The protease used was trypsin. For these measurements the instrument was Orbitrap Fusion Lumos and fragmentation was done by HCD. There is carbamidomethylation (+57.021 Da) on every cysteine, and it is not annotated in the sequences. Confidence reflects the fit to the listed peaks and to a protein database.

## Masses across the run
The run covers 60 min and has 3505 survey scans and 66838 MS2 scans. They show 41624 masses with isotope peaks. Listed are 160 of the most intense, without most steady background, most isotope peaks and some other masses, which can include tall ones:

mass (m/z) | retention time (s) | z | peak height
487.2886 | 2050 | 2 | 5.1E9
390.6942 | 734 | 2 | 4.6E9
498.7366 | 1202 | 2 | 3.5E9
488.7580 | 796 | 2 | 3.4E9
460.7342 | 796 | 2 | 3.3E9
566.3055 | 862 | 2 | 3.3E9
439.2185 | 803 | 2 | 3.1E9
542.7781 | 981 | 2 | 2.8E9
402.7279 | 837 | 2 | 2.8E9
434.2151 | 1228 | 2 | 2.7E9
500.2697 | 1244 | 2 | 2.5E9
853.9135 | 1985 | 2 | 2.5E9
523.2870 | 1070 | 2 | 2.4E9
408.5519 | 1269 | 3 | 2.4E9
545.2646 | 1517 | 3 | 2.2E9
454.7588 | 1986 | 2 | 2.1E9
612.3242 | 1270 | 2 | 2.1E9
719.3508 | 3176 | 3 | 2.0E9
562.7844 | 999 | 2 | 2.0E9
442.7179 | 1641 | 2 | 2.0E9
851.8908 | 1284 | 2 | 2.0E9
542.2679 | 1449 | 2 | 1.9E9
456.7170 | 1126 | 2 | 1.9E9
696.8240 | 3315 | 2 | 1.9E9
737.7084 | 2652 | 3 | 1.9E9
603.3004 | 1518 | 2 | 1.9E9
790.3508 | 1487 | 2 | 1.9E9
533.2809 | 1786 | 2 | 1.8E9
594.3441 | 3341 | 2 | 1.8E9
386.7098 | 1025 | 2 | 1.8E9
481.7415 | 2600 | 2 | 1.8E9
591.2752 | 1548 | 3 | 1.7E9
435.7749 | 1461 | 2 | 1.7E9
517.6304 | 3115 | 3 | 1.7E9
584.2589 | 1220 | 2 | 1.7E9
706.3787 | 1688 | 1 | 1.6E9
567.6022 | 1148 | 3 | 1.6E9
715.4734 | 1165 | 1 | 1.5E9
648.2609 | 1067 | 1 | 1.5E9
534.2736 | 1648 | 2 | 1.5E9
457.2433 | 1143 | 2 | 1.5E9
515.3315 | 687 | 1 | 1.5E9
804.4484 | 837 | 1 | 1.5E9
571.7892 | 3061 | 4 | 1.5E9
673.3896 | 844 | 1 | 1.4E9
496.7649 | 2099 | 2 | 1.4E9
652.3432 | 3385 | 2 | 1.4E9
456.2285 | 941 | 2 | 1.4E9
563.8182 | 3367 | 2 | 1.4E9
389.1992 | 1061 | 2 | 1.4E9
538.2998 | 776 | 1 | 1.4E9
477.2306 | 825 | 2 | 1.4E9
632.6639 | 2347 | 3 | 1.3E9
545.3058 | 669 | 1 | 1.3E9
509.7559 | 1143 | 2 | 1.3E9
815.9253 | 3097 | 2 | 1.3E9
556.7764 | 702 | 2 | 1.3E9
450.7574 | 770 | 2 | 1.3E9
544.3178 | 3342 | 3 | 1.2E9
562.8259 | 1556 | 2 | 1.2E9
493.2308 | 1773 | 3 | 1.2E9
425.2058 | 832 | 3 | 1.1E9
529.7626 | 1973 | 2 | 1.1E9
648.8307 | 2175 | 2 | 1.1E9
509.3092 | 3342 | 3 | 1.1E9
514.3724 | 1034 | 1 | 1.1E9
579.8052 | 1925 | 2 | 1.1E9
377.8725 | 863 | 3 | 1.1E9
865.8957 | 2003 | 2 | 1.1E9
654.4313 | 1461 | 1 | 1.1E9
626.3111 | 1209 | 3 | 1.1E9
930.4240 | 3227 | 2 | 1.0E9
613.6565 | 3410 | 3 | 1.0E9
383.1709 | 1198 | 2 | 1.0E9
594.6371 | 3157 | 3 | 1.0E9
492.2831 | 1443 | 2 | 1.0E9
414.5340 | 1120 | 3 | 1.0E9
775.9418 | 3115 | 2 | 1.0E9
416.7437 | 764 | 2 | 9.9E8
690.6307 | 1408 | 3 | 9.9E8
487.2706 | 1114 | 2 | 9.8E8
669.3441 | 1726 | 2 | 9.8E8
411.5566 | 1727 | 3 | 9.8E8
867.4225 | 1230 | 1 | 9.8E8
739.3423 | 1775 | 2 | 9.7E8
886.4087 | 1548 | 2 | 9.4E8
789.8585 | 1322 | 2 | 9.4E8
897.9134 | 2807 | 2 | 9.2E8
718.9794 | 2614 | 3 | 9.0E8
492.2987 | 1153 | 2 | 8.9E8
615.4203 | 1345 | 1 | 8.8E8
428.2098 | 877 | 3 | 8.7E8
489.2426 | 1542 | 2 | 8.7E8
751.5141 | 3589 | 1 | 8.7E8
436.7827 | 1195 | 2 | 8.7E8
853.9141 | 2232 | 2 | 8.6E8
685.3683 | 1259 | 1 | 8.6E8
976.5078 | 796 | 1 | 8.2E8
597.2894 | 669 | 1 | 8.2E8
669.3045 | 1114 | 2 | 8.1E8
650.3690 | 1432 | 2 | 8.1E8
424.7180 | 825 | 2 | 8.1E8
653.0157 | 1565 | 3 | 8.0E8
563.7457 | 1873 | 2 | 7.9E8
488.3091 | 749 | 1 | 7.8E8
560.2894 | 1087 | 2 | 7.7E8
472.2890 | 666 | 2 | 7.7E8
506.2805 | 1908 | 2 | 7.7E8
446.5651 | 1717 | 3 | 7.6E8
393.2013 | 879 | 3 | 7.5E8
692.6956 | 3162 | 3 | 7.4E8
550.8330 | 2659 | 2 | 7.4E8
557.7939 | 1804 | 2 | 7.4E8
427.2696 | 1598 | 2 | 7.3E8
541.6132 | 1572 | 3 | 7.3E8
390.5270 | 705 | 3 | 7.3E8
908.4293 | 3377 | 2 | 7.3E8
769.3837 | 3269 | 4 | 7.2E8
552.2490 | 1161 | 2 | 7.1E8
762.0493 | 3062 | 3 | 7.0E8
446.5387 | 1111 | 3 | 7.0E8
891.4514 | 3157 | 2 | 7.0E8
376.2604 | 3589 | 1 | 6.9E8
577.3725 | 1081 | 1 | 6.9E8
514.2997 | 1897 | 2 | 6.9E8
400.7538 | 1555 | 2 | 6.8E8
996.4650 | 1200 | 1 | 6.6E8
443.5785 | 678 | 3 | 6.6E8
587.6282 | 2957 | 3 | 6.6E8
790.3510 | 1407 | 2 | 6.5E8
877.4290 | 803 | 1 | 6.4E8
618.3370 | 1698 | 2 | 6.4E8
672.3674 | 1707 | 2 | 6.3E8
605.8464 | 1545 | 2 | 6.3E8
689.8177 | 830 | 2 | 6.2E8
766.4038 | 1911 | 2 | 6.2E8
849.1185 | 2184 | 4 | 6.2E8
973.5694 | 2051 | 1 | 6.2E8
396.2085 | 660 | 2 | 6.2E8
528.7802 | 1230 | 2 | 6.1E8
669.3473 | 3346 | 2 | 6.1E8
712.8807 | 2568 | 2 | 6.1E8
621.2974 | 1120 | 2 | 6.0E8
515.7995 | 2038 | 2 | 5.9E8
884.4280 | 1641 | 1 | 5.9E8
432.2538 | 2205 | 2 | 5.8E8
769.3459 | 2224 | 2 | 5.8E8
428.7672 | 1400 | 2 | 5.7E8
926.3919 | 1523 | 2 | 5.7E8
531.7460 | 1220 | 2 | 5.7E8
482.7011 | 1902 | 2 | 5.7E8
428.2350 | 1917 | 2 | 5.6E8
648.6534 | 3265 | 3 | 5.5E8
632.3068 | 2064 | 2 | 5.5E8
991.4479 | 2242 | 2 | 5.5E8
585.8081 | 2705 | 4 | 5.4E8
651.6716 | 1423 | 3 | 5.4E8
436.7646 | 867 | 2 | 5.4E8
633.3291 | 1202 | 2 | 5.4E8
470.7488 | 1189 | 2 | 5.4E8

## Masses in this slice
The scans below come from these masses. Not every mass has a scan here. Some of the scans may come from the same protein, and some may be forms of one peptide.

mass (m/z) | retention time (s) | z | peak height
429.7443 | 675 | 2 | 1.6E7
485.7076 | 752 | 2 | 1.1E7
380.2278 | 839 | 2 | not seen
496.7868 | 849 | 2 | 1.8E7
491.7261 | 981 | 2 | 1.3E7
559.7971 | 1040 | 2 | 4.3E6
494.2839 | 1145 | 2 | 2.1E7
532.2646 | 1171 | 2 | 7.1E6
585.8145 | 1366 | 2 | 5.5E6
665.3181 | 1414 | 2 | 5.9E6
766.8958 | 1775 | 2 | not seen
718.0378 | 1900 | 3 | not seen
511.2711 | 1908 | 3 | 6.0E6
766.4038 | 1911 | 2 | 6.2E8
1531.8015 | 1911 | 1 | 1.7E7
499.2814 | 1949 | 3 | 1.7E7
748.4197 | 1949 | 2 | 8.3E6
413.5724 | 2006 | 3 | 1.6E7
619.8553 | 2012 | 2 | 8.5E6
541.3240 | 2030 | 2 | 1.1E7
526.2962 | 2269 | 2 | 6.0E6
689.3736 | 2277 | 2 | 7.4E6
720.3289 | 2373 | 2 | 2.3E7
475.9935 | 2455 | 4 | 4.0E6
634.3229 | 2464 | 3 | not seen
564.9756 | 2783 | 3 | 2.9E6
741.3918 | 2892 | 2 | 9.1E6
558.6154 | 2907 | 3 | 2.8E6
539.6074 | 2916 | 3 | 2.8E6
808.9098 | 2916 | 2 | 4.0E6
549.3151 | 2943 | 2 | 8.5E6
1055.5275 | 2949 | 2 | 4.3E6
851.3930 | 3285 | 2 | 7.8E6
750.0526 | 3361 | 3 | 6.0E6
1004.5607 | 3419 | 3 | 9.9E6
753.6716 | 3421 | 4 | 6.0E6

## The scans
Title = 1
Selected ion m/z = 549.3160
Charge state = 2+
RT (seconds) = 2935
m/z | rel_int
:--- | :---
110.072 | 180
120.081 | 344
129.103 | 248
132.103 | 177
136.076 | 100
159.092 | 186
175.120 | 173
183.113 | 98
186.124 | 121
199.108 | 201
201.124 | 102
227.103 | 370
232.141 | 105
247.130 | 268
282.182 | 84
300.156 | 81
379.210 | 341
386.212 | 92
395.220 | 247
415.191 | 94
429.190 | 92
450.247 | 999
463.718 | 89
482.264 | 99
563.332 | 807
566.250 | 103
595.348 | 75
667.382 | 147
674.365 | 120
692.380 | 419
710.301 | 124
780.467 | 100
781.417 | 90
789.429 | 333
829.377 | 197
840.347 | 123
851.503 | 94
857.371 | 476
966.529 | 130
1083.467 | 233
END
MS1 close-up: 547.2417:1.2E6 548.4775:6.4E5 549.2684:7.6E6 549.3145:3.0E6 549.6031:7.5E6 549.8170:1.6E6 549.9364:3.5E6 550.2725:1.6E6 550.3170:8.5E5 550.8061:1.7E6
Peptide call: GKPAIAELADL
Confidence: 90%
Fragment ions: 132.103 y1, 186.124 b2, 247.130 y2, 300.156 y3-H2O, 667.382 b7, 780.467 b8, 851.503 b9, 966.529 b10
Further peaks fit a co-eluting peptide: GNWAHSGFPEIAFGR, 3+, precursor 549.27. Ions: 175.120 y1, 232.141 y2, 379.210 y3, 429.190 b4, 450.247 y4, 563.332 y5, 566.250 b5, 692.380 y6, 710.301 b7, 789.429 y7, 857.371 b8, 1083.467 b10

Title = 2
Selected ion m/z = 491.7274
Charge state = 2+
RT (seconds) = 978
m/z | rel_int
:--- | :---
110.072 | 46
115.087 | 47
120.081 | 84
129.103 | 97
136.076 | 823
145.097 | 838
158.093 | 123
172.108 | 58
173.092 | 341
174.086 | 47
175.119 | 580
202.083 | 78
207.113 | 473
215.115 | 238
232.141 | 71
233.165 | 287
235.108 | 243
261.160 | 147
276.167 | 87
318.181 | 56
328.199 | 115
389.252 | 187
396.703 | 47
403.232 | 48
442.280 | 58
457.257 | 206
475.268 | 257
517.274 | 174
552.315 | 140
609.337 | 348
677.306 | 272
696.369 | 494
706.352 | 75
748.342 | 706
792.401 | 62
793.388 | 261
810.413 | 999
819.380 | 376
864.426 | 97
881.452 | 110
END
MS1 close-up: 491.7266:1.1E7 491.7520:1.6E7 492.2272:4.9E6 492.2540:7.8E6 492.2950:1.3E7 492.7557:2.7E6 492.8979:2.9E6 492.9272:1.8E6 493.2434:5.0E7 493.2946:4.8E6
Peptide call: YAACNLDR
Confidence: 99%
Fragment ions: 136.076 Imm-Y, 158.093 y1-NH3, 175.119 y1, 207.113 a2, 235.108 b2, 403.232 y3, 517.274 y4, 677.306 y5, 748.342 y6, 819.380 y7
Further peaks fit a co-eluting peptide: TANSGYLTR, 2+, precursor 491.75. Ions: 173.092 b2, 276.167 y2, 389.252 y3, 552.315 y4, 609.337 y5, 696.369 y6, 810.413 y7, 881.452 y8

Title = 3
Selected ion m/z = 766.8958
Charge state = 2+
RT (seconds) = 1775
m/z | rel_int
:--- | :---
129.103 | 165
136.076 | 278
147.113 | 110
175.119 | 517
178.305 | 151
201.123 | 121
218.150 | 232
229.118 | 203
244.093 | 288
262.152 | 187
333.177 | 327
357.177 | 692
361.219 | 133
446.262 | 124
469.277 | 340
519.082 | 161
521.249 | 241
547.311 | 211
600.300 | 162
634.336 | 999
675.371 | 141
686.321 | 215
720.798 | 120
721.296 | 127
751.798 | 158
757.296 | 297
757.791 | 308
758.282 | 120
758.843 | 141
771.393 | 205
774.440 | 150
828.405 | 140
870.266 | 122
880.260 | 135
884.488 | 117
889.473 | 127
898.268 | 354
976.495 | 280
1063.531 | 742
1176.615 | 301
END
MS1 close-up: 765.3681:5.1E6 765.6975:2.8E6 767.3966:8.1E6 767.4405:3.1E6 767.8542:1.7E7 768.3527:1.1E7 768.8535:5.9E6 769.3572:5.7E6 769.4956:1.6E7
Peptide call: IDQLSSDVQTLN[+0.9840]AK
Confidence: 99%
Fragment ions: 129.103 y1-H2O, 147.113 y1, 201.123 a2, 218.150 y2, 229.118 b2, 333.177 y3, 357.177 b3, 446.262 y4, 547.311 y5, 675.371 y6, 774.440 y7, 889.473 y8, 976.495 y9, 1063.531 y10, 1176.615 y11

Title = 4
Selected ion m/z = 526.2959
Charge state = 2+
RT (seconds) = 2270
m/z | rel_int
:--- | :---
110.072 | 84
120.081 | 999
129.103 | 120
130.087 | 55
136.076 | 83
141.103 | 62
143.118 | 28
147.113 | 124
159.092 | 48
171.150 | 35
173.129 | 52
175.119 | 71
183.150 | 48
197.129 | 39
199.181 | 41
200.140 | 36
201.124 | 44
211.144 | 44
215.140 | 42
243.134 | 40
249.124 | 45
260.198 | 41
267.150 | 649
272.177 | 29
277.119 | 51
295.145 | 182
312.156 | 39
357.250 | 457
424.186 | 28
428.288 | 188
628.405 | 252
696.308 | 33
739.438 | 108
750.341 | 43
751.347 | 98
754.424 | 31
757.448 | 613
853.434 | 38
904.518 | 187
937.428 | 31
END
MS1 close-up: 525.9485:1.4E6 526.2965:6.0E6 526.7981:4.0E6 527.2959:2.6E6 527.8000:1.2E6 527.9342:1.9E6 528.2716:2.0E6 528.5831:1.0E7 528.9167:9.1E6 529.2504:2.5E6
Peptide call: FFETVAPLK
Confidence: 99%
Fragment ions: 120.081 Imm-F, 129.103 y1-H2O, 130.087 y1-NH3, 147.113 y1, 173.129 int(TV-CO), 183.150 int(PL-CO), 201.124 int(TV), 211.144 int(PL), 249.124 int(FE-CO), 260.198 y2, 267.150 a2, 277.119 int(FE), 295.145 b2, 357.250 y3, 424.186 b3, 428.288 y4, 628.405 y6, 739.438 y7-H2O, 757.448 y7, 904.518 y8

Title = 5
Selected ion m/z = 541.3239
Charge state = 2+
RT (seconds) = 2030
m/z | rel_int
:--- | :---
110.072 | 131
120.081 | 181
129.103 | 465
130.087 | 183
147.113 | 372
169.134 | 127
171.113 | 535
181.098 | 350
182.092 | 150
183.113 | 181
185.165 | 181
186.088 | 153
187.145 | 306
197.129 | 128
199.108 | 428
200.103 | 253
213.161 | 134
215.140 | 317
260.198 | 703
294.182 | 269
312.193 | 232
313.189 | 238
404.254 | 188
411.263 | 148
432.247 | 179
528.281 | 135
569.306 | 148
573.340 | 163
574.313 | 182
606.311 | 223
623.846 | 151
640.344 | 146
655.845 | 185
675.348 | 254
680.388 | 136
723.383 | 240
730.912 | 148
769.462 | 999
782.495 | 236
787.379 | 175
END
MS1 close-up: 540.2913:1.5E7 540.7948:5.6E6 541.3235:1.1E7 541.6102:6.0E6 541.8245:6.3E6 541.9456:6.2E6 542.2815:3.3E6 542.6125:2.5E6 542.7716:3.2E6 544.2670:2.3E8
Peptide call: QAIPVVLEGR
Confidence: 90%
Fragment ions: 182.092 b2-H2O, 200.103 b2, 313.189 b3, 573.340 y5, 769.462 y7

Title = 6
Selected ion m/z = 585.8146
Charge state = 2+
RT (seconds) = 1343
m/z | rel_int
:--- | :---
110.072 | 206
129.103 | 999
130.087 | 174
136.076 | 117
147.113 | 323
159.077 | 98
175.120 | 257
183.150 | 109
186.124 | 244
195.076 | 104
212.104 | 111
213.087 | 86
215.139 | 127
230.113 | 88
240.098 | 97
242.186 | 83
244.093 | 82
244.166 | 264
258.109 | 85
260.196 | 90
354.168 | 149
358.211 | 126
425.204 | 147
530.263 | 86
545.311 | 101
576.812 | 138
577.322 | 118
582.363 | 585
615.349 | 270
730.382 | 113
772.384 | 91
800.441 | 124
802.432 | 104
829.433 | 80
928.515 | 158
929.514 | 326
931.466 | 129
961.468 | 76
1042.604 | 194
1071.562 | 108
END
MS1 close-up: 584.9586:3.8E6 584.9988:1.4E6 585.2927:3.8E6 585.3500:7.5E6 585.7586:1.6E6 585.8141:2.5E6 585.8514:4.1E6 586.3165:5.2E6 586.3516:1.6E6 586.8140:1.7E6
Peptide call: QELAM[+15.9949]PPQIK
Confidence: 99%
Fragment ions: 129.103 y1-H2O, 130.087 y1-NH3, 147.113 y1, 230.113 a2, 240.098 b2-H2O, 242.186 y2-H2O, 258.109 b2, 260.196 y2, 354.168 b3-NH3, 425.204 b4-NH3, 576.812 p-H2O²⁺, 582.363 y5, 800.441 y7

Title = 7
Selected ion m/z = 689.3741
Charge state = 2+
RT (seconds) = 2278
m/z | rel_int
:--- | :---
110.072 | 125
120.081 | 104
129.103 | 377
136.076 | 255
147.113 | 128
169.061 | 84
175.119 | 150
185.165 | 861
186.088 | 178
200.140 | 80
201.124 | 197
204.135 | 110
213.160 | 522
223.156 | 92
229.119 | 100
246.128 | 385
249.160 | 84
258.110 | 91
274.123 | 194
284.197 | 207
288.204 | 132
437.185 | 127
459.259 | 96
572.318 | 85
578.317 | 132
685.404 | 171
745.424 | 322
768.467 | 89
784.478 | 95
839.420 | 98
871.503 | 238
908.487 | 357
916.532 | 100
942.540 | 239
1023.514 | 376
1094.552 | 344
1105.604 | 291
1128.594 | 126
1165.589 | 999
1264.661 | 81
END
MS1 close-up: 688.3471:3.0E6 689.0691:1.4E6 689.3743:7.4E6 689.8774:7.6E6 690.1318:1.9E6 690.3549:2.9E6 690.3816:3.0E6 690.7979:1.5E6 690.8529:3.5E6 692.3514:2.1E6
Peptide call: IVAADYSQIELR
Confidence: 99%
Fragment ions: 136.076 Imm-Y, 175.119 y1, 185.165 a2, 213.160 b2, 258.110 int(AAD), 284.197 b3, 288.204 y2, 745.424 y6, 908.487 y7, 1023.514 y8, 1094.552 y9, 1165.589 y10, 1264.661 y11

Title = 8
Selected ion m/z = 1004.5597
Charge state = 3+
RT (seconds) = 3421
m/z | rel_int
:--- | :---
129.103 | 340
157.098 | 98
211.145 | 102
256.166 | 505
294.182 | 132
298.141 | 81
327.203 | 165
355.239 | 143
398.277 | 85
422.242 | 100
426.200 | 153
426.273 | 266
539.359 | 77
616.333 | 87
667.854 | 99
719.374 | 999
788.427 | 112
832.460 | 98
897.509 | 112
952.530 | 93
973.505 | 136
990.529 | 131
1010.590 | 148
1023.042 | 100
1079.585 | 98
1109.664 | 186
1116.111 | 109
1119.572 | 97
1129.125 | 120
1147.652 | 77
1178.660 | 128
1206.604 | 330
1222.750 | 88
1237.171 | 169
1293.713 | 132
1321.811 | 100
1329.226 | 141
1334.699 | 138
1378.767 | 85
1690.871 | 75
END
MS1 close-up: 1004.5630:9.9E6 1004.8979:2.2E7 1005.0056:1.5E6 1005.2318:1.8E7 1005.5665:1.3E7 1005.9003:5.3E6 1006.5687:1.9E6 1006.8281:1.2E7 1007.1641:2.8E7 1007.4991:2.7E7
Peptide call: unidentified

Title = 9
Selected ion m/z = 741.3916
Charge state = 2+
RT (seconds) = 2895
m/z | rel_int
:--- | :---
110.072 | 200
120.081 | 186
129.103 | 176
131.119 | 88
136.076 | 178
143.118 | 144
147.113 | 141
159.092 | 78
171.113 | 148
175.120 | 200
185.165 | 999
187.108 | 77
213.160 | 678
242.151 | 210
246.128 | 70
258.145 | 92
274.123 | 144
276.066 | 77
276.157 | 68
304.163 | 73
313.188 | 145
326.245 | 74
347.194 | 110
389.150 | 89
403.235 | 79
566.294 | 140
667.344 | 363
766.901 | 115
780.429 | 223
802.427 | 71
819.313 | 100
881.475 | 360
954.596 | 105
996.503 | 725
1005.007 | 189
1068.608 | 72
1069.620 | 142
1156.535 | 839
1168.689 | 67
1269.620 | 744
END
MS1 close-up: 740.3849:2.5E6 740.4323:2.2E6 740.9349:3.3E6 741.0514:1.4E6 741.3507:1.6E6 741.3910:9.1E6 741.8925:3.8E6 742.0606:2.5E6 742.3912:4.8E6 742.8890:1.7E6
Peptide call: LVLCDTLTYVER
Confidence: 99%
Fragment ions: 136.076 Imm-Y, 175.120 y1, 185.165 a2, 213.160 b2, 246.128 int(LC-CO), 274.123 int(LC), 276.066 int(CD), 304.163 y2, 326.245 b3, 389.150 int(LCD), 403.235 y3, 566.294 y4, 667.344 y5, 780.429 y6, 881.475 y7, 996.503 y8, 1156.535 y9, 1269.620 y10

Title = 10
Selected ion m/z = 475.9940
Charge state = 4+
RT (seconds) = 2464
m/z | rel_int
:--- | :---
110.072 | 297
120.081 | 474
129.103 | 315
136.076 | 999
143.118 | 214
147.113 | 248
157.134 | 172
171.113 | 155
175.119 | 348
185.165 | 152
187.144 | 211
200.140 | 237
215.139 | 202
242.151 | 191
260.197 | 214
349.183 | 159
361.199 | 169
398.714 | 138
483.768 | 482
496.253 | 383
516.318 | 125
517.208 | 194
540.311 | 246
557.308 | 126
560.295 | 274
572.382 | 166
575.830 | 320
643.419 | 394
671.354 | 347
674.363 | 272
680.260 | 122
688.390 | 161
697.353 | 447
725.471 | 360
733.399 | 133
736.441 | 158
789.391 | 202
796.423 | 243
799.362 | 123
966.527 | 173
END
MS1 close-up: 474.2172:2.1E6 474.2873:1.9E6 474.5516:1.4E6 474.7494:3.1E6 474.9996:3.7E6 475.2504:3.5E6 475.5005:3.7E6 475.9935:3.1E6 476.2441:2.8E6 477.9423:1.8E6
Peptide call: LQDCYAALGIVHTHFR
Confidence: 99%
Fragment ions: 110.072 Imm-H, 120.081 Imm-F, 136.076 Imm-Y, 143.118 int(LG-CO), 171.113 int(LG), 175.119 y1, 242.151 b2, 349.183 y5²⁺, 398.714 y6²⁺, 483.768 y8²⁺, 517.208 b4, 540.311 y9²⁺, 560.295 y4, 575.830 y10²⁺, 697.353 y5, 796.423 y6, 966.527 y8

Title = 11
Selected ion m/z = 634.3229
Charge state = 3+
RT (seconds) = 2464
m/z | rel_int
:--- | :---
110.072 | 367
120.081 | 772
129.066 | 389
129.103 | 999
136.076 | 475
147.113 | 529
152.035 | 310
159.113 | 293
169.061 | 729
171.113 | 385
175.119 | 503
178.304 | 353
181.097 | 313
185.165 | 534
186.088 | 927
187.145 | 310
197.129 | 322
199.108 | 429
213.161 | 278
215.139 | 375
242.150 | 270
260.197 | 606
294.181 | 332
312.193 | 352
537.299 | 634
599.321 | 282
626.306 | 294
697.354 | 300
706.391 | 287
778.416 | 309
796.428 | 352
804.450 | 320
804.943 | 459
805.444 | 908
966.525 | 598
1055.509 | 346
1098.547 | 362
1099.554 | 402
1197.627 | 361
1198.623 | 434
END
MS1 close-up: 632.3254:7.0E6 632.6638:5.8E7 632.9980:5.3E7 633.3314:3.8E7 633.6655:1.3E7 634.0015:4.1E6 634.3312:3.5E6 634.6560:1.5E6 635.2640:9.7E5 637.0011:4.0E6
Same neutral mass as scan 10, at another charge and at about the same time. The peaks in common include scan 10's b2, y1, y5, y6 and y8.
Peptide call: LQDCYAALGIVHTHFR
Confidence: 90%
Fragment ions: 110.072 Imm-H, 120.081 Imm-F, 136.076 Imm-Y, 175.119 y1, 242.150 b2, 697.354 y5, 778.416 y6-H2O, 796.428 y6, 966.525 y8

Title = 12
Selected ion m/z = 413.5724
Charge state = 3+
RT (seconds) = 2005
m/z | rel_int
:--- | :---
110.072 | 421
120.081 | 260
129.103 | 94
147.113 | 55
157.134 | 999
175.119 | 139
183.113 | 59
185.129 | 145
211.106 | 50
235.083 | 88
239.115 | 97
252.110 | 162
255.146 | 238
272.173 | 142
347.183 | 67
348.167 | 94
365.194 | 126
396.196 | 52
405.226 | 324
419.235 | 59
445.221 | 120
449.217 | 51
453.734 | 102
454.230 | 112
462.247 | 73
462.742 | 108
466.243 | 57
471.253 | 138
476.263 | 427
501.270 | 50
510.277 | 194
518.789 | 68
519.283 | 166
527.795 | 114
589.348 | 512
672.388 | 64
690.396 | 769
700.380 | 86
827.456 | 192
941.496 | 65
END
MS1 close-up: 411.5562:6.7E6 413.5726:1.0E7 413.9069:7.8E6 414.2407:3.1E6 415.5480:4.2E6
Peptide call: AILNHTLGFPR
Confidence: 99%
Fragment ions: 110.072 Imm-H, 120.081 Imm-F, 157.134 a2, 175.119 y1, 185.129 b2, 239.115 int(HT), 252.110 int(NH), 255.146 y2-NH3, 272.173 y2, 365.194 int(LNH), 405.226 y7-H2O²⁺, 462.247 y8-H2O²⁺, 462.742 y8-NH3²⁺, 466.243 int(LNHT), 471.253 y8²⁺, 476.263 y4, 518.789 y9-H2O²⁺, 519.283 y9-NH3²⁺, 527.795 y9²⁺, 589.348 y5, 672.388 y6-H2O, 690.396 y6, 827.456 y7, 941.496 y8

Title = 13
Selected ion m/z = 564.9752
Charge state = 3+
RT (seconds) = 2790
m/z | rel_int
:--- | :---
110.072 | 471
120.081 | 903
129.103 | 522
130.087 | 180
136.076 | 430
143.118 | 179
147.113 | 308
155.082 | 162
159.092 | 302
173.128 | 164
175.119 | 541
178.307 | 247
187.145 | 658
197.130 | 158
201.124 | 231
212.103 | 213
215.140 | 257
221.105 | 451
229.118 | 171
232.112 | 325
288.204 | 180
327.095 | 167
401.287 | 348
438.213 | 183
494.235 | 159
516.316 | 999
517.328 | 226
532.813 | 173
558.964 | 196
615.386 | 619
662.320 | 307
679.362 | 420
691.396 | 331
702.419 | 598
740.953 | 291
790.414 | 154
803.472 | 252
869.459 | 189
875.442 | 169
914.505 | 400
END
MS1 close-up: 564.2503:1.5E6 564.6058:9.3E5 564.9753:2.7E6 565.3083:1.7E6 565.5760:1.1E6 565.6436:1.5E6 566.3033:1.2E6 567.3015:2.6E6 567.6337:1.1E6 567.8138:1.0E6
Peptide call: WLHELPNTSVDILR
Confidence: 99%
Fragment ions: 110.072 Imm-H, 159.092 Imm-W, 175.119 y1, 288.204 y2, 401.287 y3, 516.316 y4, 615.386 y5, 679.362 b5, 702.419 y6, 803.472 y7

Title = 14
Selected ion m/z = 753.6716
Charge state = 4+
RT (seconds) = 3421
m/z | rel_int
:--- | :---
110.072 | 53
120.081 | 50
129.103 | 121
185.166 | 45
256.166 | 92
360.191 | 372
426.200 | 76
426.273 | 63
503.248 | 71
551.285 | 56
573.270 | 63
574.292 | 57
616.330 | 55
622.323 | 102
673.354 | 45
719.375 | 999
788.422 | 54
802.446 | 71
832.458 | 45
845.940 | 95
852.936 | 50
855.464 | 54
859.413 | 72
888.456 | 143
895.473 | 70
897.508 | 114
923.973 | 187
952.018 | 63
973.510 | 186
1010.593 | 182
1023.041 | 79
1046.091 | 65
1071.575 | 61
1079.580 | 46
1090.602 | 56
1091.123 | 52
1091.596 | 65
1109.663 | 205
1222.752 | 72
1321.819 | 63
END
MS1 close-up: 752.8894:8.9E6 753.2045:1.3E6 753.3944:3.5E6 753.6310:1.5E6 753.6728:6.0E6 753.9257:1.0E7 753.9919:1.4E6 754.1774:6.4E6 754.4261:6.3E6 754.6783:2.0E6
Peptide call: GVVVAID[+14.0157]KDVVLVDAGLKSESAIPAEQFK
Confidence: 15%
Alternative assignments: GVVVAIDKD[+14.0157]VVLVDAGLKSESAIPAEQFK (15%)
Localization is not certain.
Fragment ions, assuming the first: 120.081 Imm-F, 129.103 a2, 256.166 b3, 360.191 y6²⁺, 426.200 int(PAEQ), 426.273 b5, 551.285 y4, 573.270 int(PAEQF), 622.323 y5, 719.375 y6, 788.422 y15²⁺, 832.458 y7, 845.940 y16²⁺, 895.473 y17²⁺, 952.018 y18²⁺, 973.510 y9-NH3, 1010.593 b10, 1046.091 b21-H2O²⁺, 1109.663 b11, 1222.752 b12, 1321.819 b13

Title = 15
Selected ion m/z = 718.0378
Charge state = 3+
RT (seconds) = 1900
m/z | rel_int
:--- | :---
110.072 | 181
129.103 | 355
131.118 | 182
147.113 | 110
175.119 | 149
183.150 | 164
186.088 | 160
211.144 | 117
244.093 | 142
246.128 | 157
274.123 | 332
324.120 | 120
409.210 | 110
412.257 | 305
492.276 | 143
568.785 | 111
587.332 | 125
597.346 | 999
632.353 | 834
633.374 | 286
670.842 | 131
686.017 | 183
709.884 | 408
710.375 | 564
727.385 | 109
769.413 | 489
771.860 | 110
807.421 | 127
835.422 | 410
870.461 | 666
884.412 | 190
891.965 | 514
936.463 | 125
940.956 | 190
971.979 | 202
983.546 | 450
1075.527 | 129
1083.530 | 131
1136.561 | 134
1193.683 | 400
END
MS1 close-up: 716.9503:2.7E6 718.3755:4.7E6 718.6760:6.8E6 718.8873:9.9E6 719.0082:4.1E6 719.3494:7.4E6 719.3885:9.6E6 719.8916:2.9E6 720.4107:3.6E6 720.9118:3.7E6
Peptide call: KVGAEVDEGEDYIHVVPPAK
Confidence: 60%
Fragment ions: 110.072 Imm-H, 129.103 y1-H2O, 147.113 y1, 211.144 b2-NH3, 412.257 y4, 771.860 b14²⁺

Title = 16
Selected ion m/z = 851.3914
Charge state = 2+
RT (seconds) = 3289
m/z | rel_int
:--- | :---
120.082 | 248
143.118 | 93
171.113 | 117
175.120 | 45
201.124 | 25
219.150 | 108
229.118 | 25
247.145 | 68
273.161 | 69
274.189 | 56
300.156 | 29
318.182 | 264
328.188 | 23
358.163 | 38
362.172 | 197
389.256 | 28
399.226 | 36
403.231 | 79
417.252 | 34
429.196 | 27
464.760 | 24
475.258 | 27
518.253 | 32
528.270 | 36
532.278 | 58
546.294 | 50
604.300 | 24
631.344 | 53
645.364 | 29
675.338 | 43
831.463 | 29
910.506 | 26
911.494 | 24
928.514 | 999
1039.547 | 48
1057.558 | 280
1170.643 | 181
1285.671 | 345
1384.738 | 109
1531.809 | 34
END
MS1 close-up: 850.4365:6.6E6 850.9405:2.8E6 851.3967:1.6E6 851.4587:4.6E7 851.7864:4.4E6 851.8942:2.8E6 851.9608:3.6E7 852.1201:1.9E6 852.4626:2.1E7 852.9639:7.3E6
Peptide call: YWFSITDDEQELR
Confidence: 60%
Fragment ions: 120.082 Imm-F, 175.120 y1, 417.252 y3, 528.270 y4-NH3
Further peaks fit a co-eluting peptide: AVFVDLEPTVIDEVR, 2+, precursor 851.46. Ions: 171.113 b2, 274.189 y2, 318.182 b3, 403.231 y3, 532.278 b5, 631.344 y5, 645.364 b6, 928.514 y8, 1057.558 y9, 1170.643 y10, 1285.671 y11, 1384.738 y12, 1531.809 y13

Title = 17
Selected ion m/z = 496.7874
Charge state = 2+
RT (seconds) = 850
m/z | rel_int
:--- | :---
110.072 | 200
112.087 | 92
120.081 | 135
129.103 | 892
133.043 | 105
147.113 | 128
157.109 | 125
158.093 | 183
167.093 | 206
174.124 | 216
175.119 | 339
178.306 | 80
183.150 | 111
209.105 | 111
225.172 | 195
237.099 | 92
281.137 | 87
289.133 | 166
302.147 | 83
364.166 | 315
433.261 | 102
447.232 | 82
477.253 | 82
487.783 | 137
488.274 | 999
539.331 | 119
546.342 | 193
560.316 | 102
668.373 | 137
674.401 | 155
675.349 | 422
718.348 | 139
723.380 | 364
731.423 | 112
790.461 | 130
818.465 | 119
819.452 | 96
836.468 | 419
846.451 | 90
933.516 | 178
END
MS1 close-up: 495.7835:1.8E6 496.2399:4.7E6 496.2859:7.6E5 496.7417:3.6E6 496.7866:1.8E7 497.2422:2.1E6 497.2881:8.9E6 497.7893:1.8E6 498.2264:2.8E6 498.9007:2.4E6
Peptide call: RIYLQGSR
Confidence: 99%
Fragment ions: 112.087 Imm-R-NH3, 157.109 y1-H2O, 158.093 y1-NH3, 175.119 y1, 302.147 y3-NH3, 433.261 b3, 447.232 y4, 487.783 p-H2O²⁺, 488.274 p-NH3²⁺, 546.342 b4, 560.316 y5, 674.401 b5, 723.380 y6, 731.423 b6, 836.468 y7

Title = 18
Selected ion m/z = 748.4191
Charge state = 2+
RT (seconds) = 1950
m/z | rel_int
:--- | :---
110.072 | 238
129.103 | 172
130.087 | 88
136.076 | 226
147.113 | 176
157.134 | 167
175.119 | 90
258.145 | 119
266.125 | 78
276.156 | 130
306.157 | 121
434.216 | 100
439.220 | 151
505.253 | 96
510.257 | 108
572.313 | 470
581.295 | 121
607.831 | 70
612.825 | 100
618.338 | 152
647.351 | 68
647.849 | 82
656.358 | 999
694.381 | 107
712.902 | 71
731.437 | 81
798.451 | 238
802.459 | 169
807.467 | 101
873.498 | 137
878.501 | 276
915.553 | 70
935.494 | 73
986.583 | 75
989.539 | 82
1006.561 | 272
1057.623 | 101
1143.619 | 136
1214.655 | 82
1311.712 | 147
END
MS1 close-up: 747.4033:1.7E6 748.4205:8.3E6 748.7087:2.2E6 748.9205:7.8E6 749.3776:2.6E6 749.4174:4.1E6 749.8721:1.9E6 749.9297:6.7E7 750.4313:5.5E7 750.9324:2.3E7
Peptide call: ALPAHQALLAAYEK
Confidence: 99%
Fragment ions: 110.072 Imm-H, 129.103 y1-H2O, 130.087 y1-NH3, 136.076 Imm-Y, 147.113 y1, 157.134 a2, 258.145 y2-H2O, 266.125 int(HQ), 276.156 y2, 306.157 int(PAH), 434.216 int(PAHQ), 439.220 y3, 505.253 int(PAHQA), 510.257 y4, 572.313 y10²⁺, 581.295 y5, 607.831 y11²⁺, 618.338 b6, 647.351 y12-H2O²⁺, 647.849 y12-NH3²⁺, 656.358 y12²⁺, 694.381 y6, 712.902 y13²⁺, 802.459 b8, 807.467 y7, 878.501 y8, 986.583 b10, 989.539 y9-NH3, 1006.561 y9, 1057.623 b11, 1143.619 y10, 1214.655 y11, 1311.712 y12

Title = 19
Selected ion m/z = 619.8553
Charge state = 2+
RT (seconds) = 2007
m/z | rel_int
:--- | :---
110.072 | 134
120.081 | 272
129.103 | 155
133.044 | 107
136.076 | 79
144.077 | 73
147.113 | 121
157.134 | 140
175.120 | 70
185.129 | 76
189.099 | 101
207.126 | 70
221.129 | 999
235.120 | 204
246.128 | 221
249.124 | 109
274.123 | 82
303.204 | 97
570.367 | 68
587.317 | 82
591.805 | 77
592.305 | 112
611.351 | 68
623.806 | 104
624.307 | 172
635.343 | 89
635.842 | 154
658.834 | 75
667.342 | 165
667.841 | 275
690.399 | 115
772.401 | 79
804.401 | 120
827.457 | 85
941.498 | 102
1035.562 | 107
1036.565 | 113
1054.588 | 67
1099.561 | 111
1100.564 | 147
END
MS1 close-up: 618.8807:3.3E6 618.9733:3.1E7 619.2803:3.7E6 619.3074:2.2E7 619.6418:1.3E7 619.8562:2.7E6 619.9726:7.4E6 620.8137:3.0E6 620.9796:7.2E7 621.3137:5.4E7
Same neutral mass as scan 12, in a different charge state and at about the same time. Recurring here: that scan's b2, y1, y6, y7 and y8.
Peptide call: AILNHTLGFPR
Confidence: 99%
Fragment ions: 110.072 Imm-H, 120.081 Imm-F, 157.134 a2, 175.120 y1, 185.129 b2, 690.399 y6, 827.457 y7, 941.498 y8, 1036.565 y9-H2O, 1054.588 y9

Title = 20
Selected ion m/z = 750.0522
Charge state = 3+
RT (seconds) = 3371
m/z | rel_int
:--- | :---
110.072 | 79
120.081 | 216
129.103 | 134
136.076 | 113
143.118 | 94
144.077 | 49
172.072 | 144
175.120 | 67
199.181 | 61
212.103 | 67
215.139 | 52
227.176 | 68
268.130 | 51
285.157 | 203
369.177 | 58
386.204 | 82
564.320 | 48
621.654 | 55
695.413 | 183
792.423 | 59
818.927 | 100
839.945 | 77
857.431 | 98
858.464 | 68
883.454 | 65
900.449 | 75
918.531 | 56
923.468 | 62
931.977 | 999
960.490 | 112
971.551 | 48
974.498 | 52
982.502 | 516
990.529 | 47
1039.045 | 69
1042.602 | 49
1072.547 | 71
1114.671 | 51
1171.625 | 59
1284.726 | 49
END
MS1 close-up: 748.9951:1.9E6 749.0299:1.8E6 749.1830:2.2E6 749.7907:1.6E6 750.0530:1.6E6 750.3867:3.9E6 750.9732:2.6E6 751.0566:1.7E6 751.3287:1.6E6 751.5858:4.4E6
Peptide call: NGLTPENGFRDEAEVLIFAR
Confidence: 90%
Fragment ions: 120.081 Imm-F, 144.077 a2, 172.072 b2, 175.120 y1, 199.181 int(LI-CO), 215.139 int(LT), 227.176 int(LI), 268.130 b3-NH3, 285.157 b3, 369.177 b4-NH3, 386.204 b4, 818.927 y14²⁺, 883.454 y15²⁺, 923.468 y16-NH3²⁺, 931.977 y16²⁺, 982.502 y17²⁺, 1039.045 y18²⁺

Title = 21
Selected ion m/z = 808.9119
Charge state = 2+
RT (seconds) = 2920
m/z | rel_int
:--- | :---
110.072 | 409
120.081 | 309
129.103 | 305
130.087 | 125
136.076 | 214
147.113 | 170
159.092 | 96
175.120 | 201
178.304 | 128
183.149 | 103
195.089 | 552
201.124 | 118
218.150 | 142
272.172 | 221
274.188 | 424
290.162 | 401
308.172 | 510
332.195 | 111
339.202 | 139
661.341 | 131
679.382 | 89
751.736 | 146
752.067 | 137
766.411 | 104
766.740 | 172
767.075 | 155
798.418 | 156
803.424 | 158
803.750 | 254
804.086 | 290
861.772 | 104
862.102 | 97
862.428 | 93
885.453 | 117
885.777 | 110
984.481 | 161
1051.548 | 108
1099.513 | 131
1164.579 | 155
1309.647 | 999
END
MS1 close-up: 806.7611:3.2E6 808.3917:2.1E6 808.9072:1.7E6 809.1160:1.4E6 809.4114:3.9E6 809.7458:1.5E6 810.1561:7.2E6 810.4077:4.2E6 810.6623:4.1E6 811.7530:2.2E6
Peptide call: HGIPIDADYVFDVR
Confidence: 99%
Fragment ions: 110.072 Imm-H, 120.081 Imm-F, 136.076 Imm-Y, 175.120 y1, 195.089 b2, 274.188 y2, 290.162 b3-H2O, 308.172 b3, 798.418 y6, 984.481 y8, 1099.513 y9, 1309.647 y11

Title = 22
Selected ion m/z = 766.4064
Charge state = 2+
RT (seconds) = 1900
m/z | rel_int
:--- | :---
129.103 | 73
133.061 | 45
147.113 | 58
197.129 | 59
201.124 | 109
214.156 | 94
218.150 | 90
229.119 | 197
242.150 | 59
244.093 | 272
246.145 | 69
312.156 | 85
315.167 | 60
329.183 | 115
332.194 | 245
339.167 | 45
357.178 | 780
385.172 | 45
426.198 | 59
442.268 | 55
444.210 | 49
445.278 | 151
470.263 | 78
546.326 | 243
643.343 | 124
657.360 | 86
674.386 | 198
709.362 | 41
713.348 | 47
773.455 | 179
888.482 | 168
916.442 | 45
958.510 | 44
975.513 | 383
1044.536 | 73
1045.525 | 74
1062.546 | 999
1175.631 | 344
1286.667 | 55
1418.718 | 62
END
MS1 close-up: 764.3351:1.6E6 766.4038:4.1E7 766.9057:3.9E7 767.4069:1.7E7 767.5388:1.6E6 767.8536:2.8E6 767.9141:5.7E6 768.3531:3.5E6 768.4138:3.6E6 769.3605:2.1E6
Against scan 3, the neutral mass is about 0.98 Da lighter. The peaks in common include scan 3's b2, b3, y1 and y2. Shifted by that mass: scan 3's y3 to 332.194, y4 to 445.278, y5 to 546.326, y6 to 674.386, y7 to 773.455.
Peptide call: IDQLSSDVQTLNAK
Confidence: 99%
Fragment ions: 129.103 y1-H2O, 147.113 y1, 201.124 a2, 214.156 int(QL-CO), 218.150 y2, 229.119 b2, 242.150 int(QL), 244.093 int(DQ), 315.167 y3-NH3, 329.183 a3, 332.194 y3, 339.167 b3-H2O, 357.178 b3, 442.268 a4, 444.210 int(DQLS), 445.278 y4, 470.263 b4, 546.326 y5, 643.343 y12-H2O²⁺, 657.360 y6-NH3, 674.386 y6, 773.455 y7, 888.482 y8, 975.513 y9, 1044.536 y10-H2O, 1045.525 y10-NH3, 1062.546 y10, 1175.631 y11, 1286.667 y12-NH3, 1418.718 y13

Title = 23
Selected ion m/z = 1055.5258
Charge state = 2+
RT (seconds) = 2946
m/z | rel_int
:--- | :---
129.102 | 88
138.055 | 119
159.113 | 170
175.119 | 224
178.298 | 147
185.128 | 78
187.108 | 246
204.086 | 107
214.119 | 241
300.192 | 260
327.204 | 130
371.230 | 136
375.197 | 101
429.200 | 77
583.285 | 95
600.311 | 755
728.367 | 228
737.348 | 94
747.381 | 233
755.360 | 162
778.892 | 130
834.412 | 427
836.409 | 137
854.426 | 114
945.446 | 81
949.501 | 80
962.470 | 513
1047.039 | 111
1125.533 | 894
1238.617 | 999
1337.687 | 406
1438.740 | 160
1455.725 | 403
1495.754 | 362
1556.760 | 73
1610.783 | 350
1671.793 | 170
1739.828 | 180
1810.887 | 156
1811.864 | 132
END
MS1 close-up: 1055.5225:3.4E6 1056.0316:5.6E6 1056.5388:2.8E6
Peptide call: no reliable match

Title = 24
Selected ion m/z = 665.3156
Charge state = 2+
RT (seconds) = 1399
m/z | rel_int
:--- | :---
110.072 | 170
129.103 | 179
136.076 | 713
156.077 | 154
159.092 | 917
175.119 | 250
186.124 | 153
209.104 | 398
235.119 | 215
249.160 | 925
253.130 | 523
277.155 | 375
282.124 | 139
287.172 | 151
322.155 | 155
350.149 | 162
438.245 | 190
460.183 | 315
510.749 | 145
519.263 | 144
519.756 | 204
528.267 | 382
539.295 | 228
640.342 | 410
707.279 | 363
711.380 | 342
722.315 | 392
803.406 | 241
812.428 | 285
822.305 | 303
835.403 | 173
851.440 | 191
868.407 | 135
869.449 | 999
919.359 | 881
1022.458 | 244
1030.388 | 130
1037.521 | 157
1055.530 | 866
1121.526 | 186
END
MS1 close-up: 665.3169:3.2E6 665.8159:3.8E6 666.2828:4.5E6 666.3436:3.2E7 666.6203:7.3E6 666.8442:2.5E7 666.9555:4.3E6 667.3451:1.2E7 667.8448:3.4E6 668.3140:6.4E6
Peptide call: AHVGLAFDGDGDR
Confidence: 90%
Fragment ions: 110.072 Imm-H, 175.119 y1, 209.104 b2, 1022.458 y10, 1121.526 y11

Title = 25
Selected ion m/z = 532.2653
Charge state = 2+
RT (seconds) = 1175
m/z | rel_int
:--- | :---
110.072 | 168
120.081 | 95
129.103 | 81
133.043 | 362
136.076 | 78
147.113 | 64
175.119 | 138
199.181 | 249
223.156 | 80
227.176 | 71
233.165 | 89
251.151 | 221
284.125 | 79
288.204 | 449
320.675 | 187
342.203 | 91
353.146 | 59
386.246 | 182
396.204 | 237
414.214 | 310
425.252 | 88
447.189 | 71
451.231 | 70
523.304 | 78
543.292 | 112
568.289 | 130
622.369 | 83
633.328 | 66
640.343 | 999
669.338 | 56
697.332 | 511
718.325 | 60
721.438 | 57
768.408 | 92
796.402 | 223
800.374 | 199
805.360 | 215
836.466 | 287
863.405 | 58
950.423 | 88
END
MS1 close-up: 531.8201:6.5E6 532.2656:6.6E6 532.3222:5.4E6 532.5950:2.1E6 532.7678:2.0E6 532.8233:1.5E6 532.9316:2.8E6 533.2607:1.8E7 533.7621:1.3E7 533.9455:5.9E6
Peptide call: LSTEHWYK
Confidence: 90%
Fragment ions: 110.072 Imm-H, 129.103 y1-H2O, 136.076 Imm-Y, 147.113 y1, 863.405 y6, 950.423 y7

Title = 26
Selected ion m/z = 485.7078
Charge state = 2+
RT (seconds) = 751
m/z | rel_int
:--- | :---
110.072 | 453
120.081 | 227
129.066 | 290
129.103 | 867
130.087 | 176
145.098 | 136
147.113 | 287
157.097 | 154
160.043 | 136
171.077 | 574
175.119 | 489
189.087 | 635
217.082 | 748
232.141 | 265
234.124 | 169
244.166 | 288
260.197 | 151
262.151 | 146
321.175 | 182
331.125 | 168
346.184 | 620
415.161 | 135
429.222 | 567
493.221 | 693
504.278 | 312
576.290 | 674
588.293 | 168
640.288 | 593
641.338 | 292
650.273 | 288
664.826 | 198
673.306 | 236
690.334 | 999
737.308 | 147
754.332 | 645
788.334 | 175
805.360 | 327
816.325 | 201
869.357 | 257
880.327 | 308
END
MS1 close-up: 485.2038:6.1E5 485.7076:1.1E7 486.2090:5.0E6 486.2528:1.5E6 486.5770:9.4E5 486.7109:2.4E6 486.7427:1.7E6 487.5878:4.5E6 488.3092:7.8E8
Peptide call: TDNFM[+15.9949]NGR
Confidence: 99%
Fragment ions: 120.081 Imm-F, 175.119 y1, 189.087 a2, 217.082 b2, 232.141 y2, 331.125 b3, 346.184 y3, 429.222 y4-CH4SO, 493.221 y4, 576.290 y5-CH4SO, 640.288 y5, 690.334 y6-CH4SO, 737.308 y6-NH3, 754.332 y6, 805.360 y7-CH4SO, 869.357 y7

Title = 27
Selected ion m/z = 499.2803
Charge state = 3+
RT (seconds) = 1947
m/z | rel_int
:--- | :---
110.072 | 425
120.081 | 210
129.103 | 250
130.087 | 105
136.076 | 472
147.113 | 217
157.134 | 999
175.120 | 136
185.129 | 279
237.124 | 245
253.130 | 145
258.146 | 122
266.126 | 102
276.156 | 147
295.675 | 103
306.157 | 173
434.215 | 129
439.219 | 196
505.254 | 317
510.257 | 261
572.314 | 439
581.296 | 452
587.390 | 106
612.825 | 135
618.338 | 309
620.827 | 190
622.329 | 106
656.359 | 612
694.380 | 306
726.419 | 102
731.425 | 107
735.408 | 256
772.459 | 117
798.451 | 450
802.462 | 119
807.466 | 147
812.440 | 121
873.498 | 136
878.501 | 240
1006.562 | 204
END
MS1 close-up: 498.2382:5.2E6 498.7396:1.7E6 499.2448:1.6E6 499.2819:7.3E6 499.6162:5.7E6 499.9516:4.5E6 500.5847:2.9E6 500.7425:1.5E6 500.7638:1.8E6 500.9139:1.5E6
Same neutral mass as scan 18, in a different charge state and at about the same time. The peaks in common include that scan's y4, y5, y6, y7, y8, y9, y10²⁺ and y12²⁺.
Peptide call: ALPAHQALLAAYEK
Confidence: 99%
Fragment ions: 110.072 Imm-H, 129.103 y1-H2O, 130.087 y1-NH3, 136.076 Imm-Y, 147.113 y1, 157.134 a2, 185.129 b2, 258.146 y2-H2O, 266.126 int(HQ), 276.156 y2, 306.157 int(PAH), 434.215 int(PAHQ), 439.219 y3, 505.254 int(PAHQA), 510.257 y4, 572.314 y10²⁺, 581.296 y5, 618.338 b6, 656.359 y12²⁺, 694.380 y6, 802.462 b8, 807.466 y7, 878.501 y8, 1006.562 y9

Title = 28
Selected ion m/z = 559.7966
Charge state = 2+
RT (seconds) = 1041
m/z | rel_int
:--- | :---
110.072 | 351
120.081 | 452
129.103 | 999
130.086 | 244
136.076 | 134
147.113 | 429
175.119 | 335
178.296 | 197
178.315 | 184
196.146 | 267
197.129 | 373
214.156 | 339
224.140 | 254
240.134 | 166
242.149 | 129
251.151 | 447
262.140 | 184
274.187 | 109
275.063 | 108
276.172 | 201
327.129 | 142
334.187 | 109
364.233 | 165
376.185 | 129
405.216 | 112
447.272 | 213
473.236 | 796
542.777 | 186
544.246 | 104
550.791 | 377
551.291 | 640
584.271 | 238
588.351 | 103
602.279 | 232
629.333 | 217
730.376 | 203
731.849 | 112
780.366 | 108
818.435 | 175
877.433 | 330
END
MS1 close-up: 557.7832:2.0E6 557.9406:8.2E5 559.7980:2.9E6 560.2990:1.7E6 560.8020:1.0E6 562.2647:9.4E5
Peptide call: QLFKEPNDK
Confidence: 99%
Fragment ions: 120.081 Imm-F, 129.103 y1-H2O, 130.086 y1-NH3, 147.113 y1, 214.156 a2, 224.140 b2-H2O, 242.149 b2, 262.140 y2, 276.172 int(FK), 327.129 int(PND), 376.185 y3, 405.216 int(FKE), 473.236 y4, 550.791 p-H2O²⁺, 551.291 p-NH3²⁺, 584.271 y5-H2O, 602.279 y5, 629.333 b5-NH3, 730.376 y6, 877.433 y7

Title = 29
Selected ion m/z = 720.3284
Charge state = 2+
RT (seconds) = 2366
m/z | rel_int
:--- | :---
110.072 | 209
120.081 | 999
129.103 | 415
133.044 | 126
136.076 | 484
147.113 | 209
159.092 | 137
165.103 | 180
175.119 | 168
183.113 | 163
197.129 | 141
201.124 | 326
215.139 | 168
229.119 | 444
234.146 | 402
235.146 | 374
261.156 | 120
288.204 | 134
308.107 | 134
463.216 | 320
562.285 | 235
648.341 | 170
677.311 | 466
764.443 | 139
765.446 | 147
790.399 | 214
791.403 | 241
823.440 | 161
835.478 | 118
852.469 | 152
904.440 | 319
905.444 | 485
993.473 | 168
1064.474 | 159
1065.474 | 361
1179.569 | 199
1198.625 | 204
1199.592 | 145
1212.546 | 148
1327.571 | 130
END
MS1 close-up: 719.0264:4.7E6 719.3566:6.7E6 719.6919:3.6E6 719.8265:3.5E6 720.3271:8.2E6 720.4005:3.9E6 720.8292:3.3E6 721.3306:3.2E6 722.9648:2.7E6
Peptide call: LDFCNLDVNDSK
Confidence: 99%
Fragment ions: 120.081 Imm-F, 129.103 y1-H2O, 133.044 Imm-C(cam), 147.113 y1, 201.124 a2, 229.119 b2, 234.146 y2, 308.107 int(FC), 463.216 y4, 562.285 y5, 677.311 y6, 790.399 y7, 904.440 y8, 1064.474 y9

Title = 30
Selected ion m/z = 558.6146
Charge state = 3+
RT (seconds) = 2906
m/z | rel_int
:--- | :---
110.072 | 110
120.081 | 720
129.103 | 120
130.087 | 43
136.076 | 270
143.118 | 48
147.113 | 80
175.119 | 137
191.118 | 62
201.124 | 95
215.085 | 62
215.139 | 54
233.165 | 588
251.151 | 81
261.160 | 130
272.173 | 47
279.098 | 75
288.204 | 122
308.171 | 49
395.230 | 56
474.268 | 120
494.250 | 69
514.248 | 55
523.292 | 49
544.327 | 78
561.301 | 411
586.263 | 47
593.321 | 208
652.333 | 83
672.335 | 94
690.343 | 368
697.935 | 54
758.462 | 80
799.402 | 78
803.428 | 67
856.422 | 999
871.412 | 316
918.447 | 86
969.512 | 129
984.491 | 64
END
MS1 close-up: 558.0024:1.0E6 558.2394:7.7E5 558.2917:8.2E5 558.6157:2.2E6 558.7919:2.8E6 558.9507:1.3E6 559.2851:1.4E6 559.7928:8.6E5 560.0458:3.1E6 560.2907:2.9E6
Peptide call: LHGWVYDIESGEIR
Confidence: 99%
Fragment ions: 110.072 Imm-H, 136.076 Imm-Y, 175.119 y1, 251.151 b2, 279.098 int(YD), 288.204 y2, 308.171 b3, 474.268 y4, 494.250 b4, 561.301 y5, 593.321 b5, 672.335 y6-H2O, 690.343 y6, 803.428 y7, 871.412 b7, 918.447 y8, 984.491 b8

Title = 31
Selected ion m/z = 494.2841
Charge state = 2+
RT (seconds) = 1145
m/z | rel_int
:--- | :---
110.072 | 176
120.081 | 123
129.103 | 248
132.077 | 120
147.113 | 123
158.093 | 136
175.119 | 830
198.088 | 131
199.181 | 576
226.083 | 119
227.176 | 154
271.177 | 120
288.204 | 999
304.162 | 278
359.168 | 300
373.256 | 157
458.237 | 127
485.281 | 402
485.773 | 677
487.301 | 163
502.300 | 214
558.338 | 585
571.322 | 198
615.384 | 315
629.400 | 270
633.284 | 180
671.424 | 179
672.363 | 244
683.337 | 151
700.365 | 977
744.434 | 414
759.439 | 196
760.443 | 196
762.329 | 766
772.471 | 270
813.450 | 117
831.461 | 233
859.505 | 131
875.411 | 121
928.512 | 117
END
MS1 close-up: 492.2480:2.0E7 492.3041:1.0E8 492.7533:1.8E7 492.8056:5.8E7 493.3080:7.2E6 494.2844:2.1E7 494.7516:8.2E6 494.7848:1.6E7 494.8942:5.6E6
Peptide call: RSDVLEIR
Confidence: 99%
Fragment ions: 158.093 y1-NH3, 175.119 y1, 271.177 y2-NH3, 288.204 y2, 359.168 b3, 458.237 b4, 485.281 p-H2O²⁺, 485.773 p-NH3²⁺, 571.322 b5, 629.400 y5, 683.337 b6-NH3, 700.365 b6, 744.434 y6, 813.450 b7, 831.461 y7

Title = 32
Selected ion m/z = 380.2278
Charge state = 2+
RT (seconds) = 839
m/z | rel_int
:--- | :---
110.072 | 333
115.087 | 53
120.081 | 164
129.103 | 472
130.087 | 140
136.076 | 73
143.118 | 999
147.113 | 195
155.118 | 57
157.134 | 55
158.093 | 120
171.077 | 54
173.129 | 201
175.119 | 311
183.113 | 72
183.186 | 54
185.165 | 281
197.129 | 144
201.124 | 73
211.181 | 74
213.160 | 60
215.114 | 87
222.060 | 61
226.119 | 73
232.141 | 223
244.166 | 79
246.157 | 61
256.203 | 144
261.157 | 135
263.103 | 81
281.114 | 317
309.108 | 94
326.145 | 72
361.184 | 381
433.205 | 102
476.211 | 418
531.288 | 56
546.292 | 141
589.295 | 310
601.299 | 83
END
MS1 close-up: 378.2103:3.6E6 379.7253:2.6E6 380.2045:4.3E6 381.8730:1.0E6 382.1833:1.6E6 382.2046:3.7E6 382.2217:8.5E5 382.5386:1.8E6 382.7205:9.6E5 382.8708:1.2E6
Peptide call: VILGDNK at M+1
Confidence: 75%
Fragment ions: 129.103 y1-H2O, 130.087 y1-NH3, 147.113 y1, 185.165 a2, 213.160 b2, 261.157 y2, 433.205 y4, 546.292 y5

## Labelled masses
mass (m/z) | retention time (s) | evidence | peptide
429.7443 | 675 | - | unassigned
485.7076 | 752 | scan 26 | TDNFM[+15.9949]NGR
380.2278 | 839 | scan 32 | VILGDNK at M+1 (uncertain)
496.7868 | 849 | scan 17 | RIYLQGSR
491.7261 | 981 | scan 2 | YAACNLDR
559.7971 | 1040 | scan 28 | QLFKEPNDK
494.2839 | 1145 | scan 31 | RSDVLEIR
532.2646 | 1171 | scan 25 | LSTEHWYK
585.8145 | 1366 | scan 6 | QELAM[+15.9949]PPQIK
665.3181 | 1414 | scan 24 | AHVGLAFDGDGDR
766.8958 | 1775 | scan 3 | IDQLSSDVQTLN[+0.9840]AK
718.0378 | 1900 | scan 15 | KVGAEVDEGEDYIHVVPPAK (uncertain)
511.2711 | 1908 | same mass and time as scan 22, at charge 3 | IDQLSSDVQTLNAK
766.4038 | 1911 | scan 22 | IDQLSSDVQTLNAK
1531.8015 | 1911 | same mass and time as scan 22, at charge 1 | IDQLSSDVQTLNAK
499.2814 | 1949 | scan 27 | ALPAHQALLAAYEK
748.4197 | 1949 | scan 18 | ALPAHQALLAAYEK
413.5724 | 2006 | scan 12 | AILNHTLGFPR
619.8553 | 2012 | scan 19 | AILNHTLGFPR
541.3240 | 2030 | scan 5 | QAIPVVLEGR
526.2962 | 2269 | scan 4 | FFETVAPLK
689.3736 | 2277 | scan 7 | IVAADYSQIELR
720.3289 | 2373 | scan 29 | LDFCNLDVNDSK
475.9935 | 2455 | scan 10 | LQDCYAALGIVHTHFR
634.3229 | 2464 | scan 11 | LQDCYAALGIVHTHFR
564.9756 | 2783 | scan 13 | WLHELPNTSVDILR
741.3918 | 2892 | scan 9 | LVLCDTLTYVER
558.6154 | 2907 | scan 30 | LHGWVYDIESGEIR
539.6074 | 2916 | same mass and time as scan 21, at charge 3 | HGIPIDADYVFDVR
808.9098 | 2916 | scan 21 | HGIPIDADYVFDVR
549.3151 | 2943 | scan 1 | GKPAIAELADL
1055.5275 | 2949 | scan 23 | unassigned
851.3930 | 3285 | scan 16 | YWFSITDDEQELR (uncertain)
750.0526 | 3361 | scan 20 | NGLTPENGFRDEAEVLIFAR
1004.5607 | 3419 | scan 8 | unassigned
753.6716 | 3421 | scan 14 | GVVVAID[+14.0157]KDVVLVDAGLKSESAIPAEQFK (only a guess)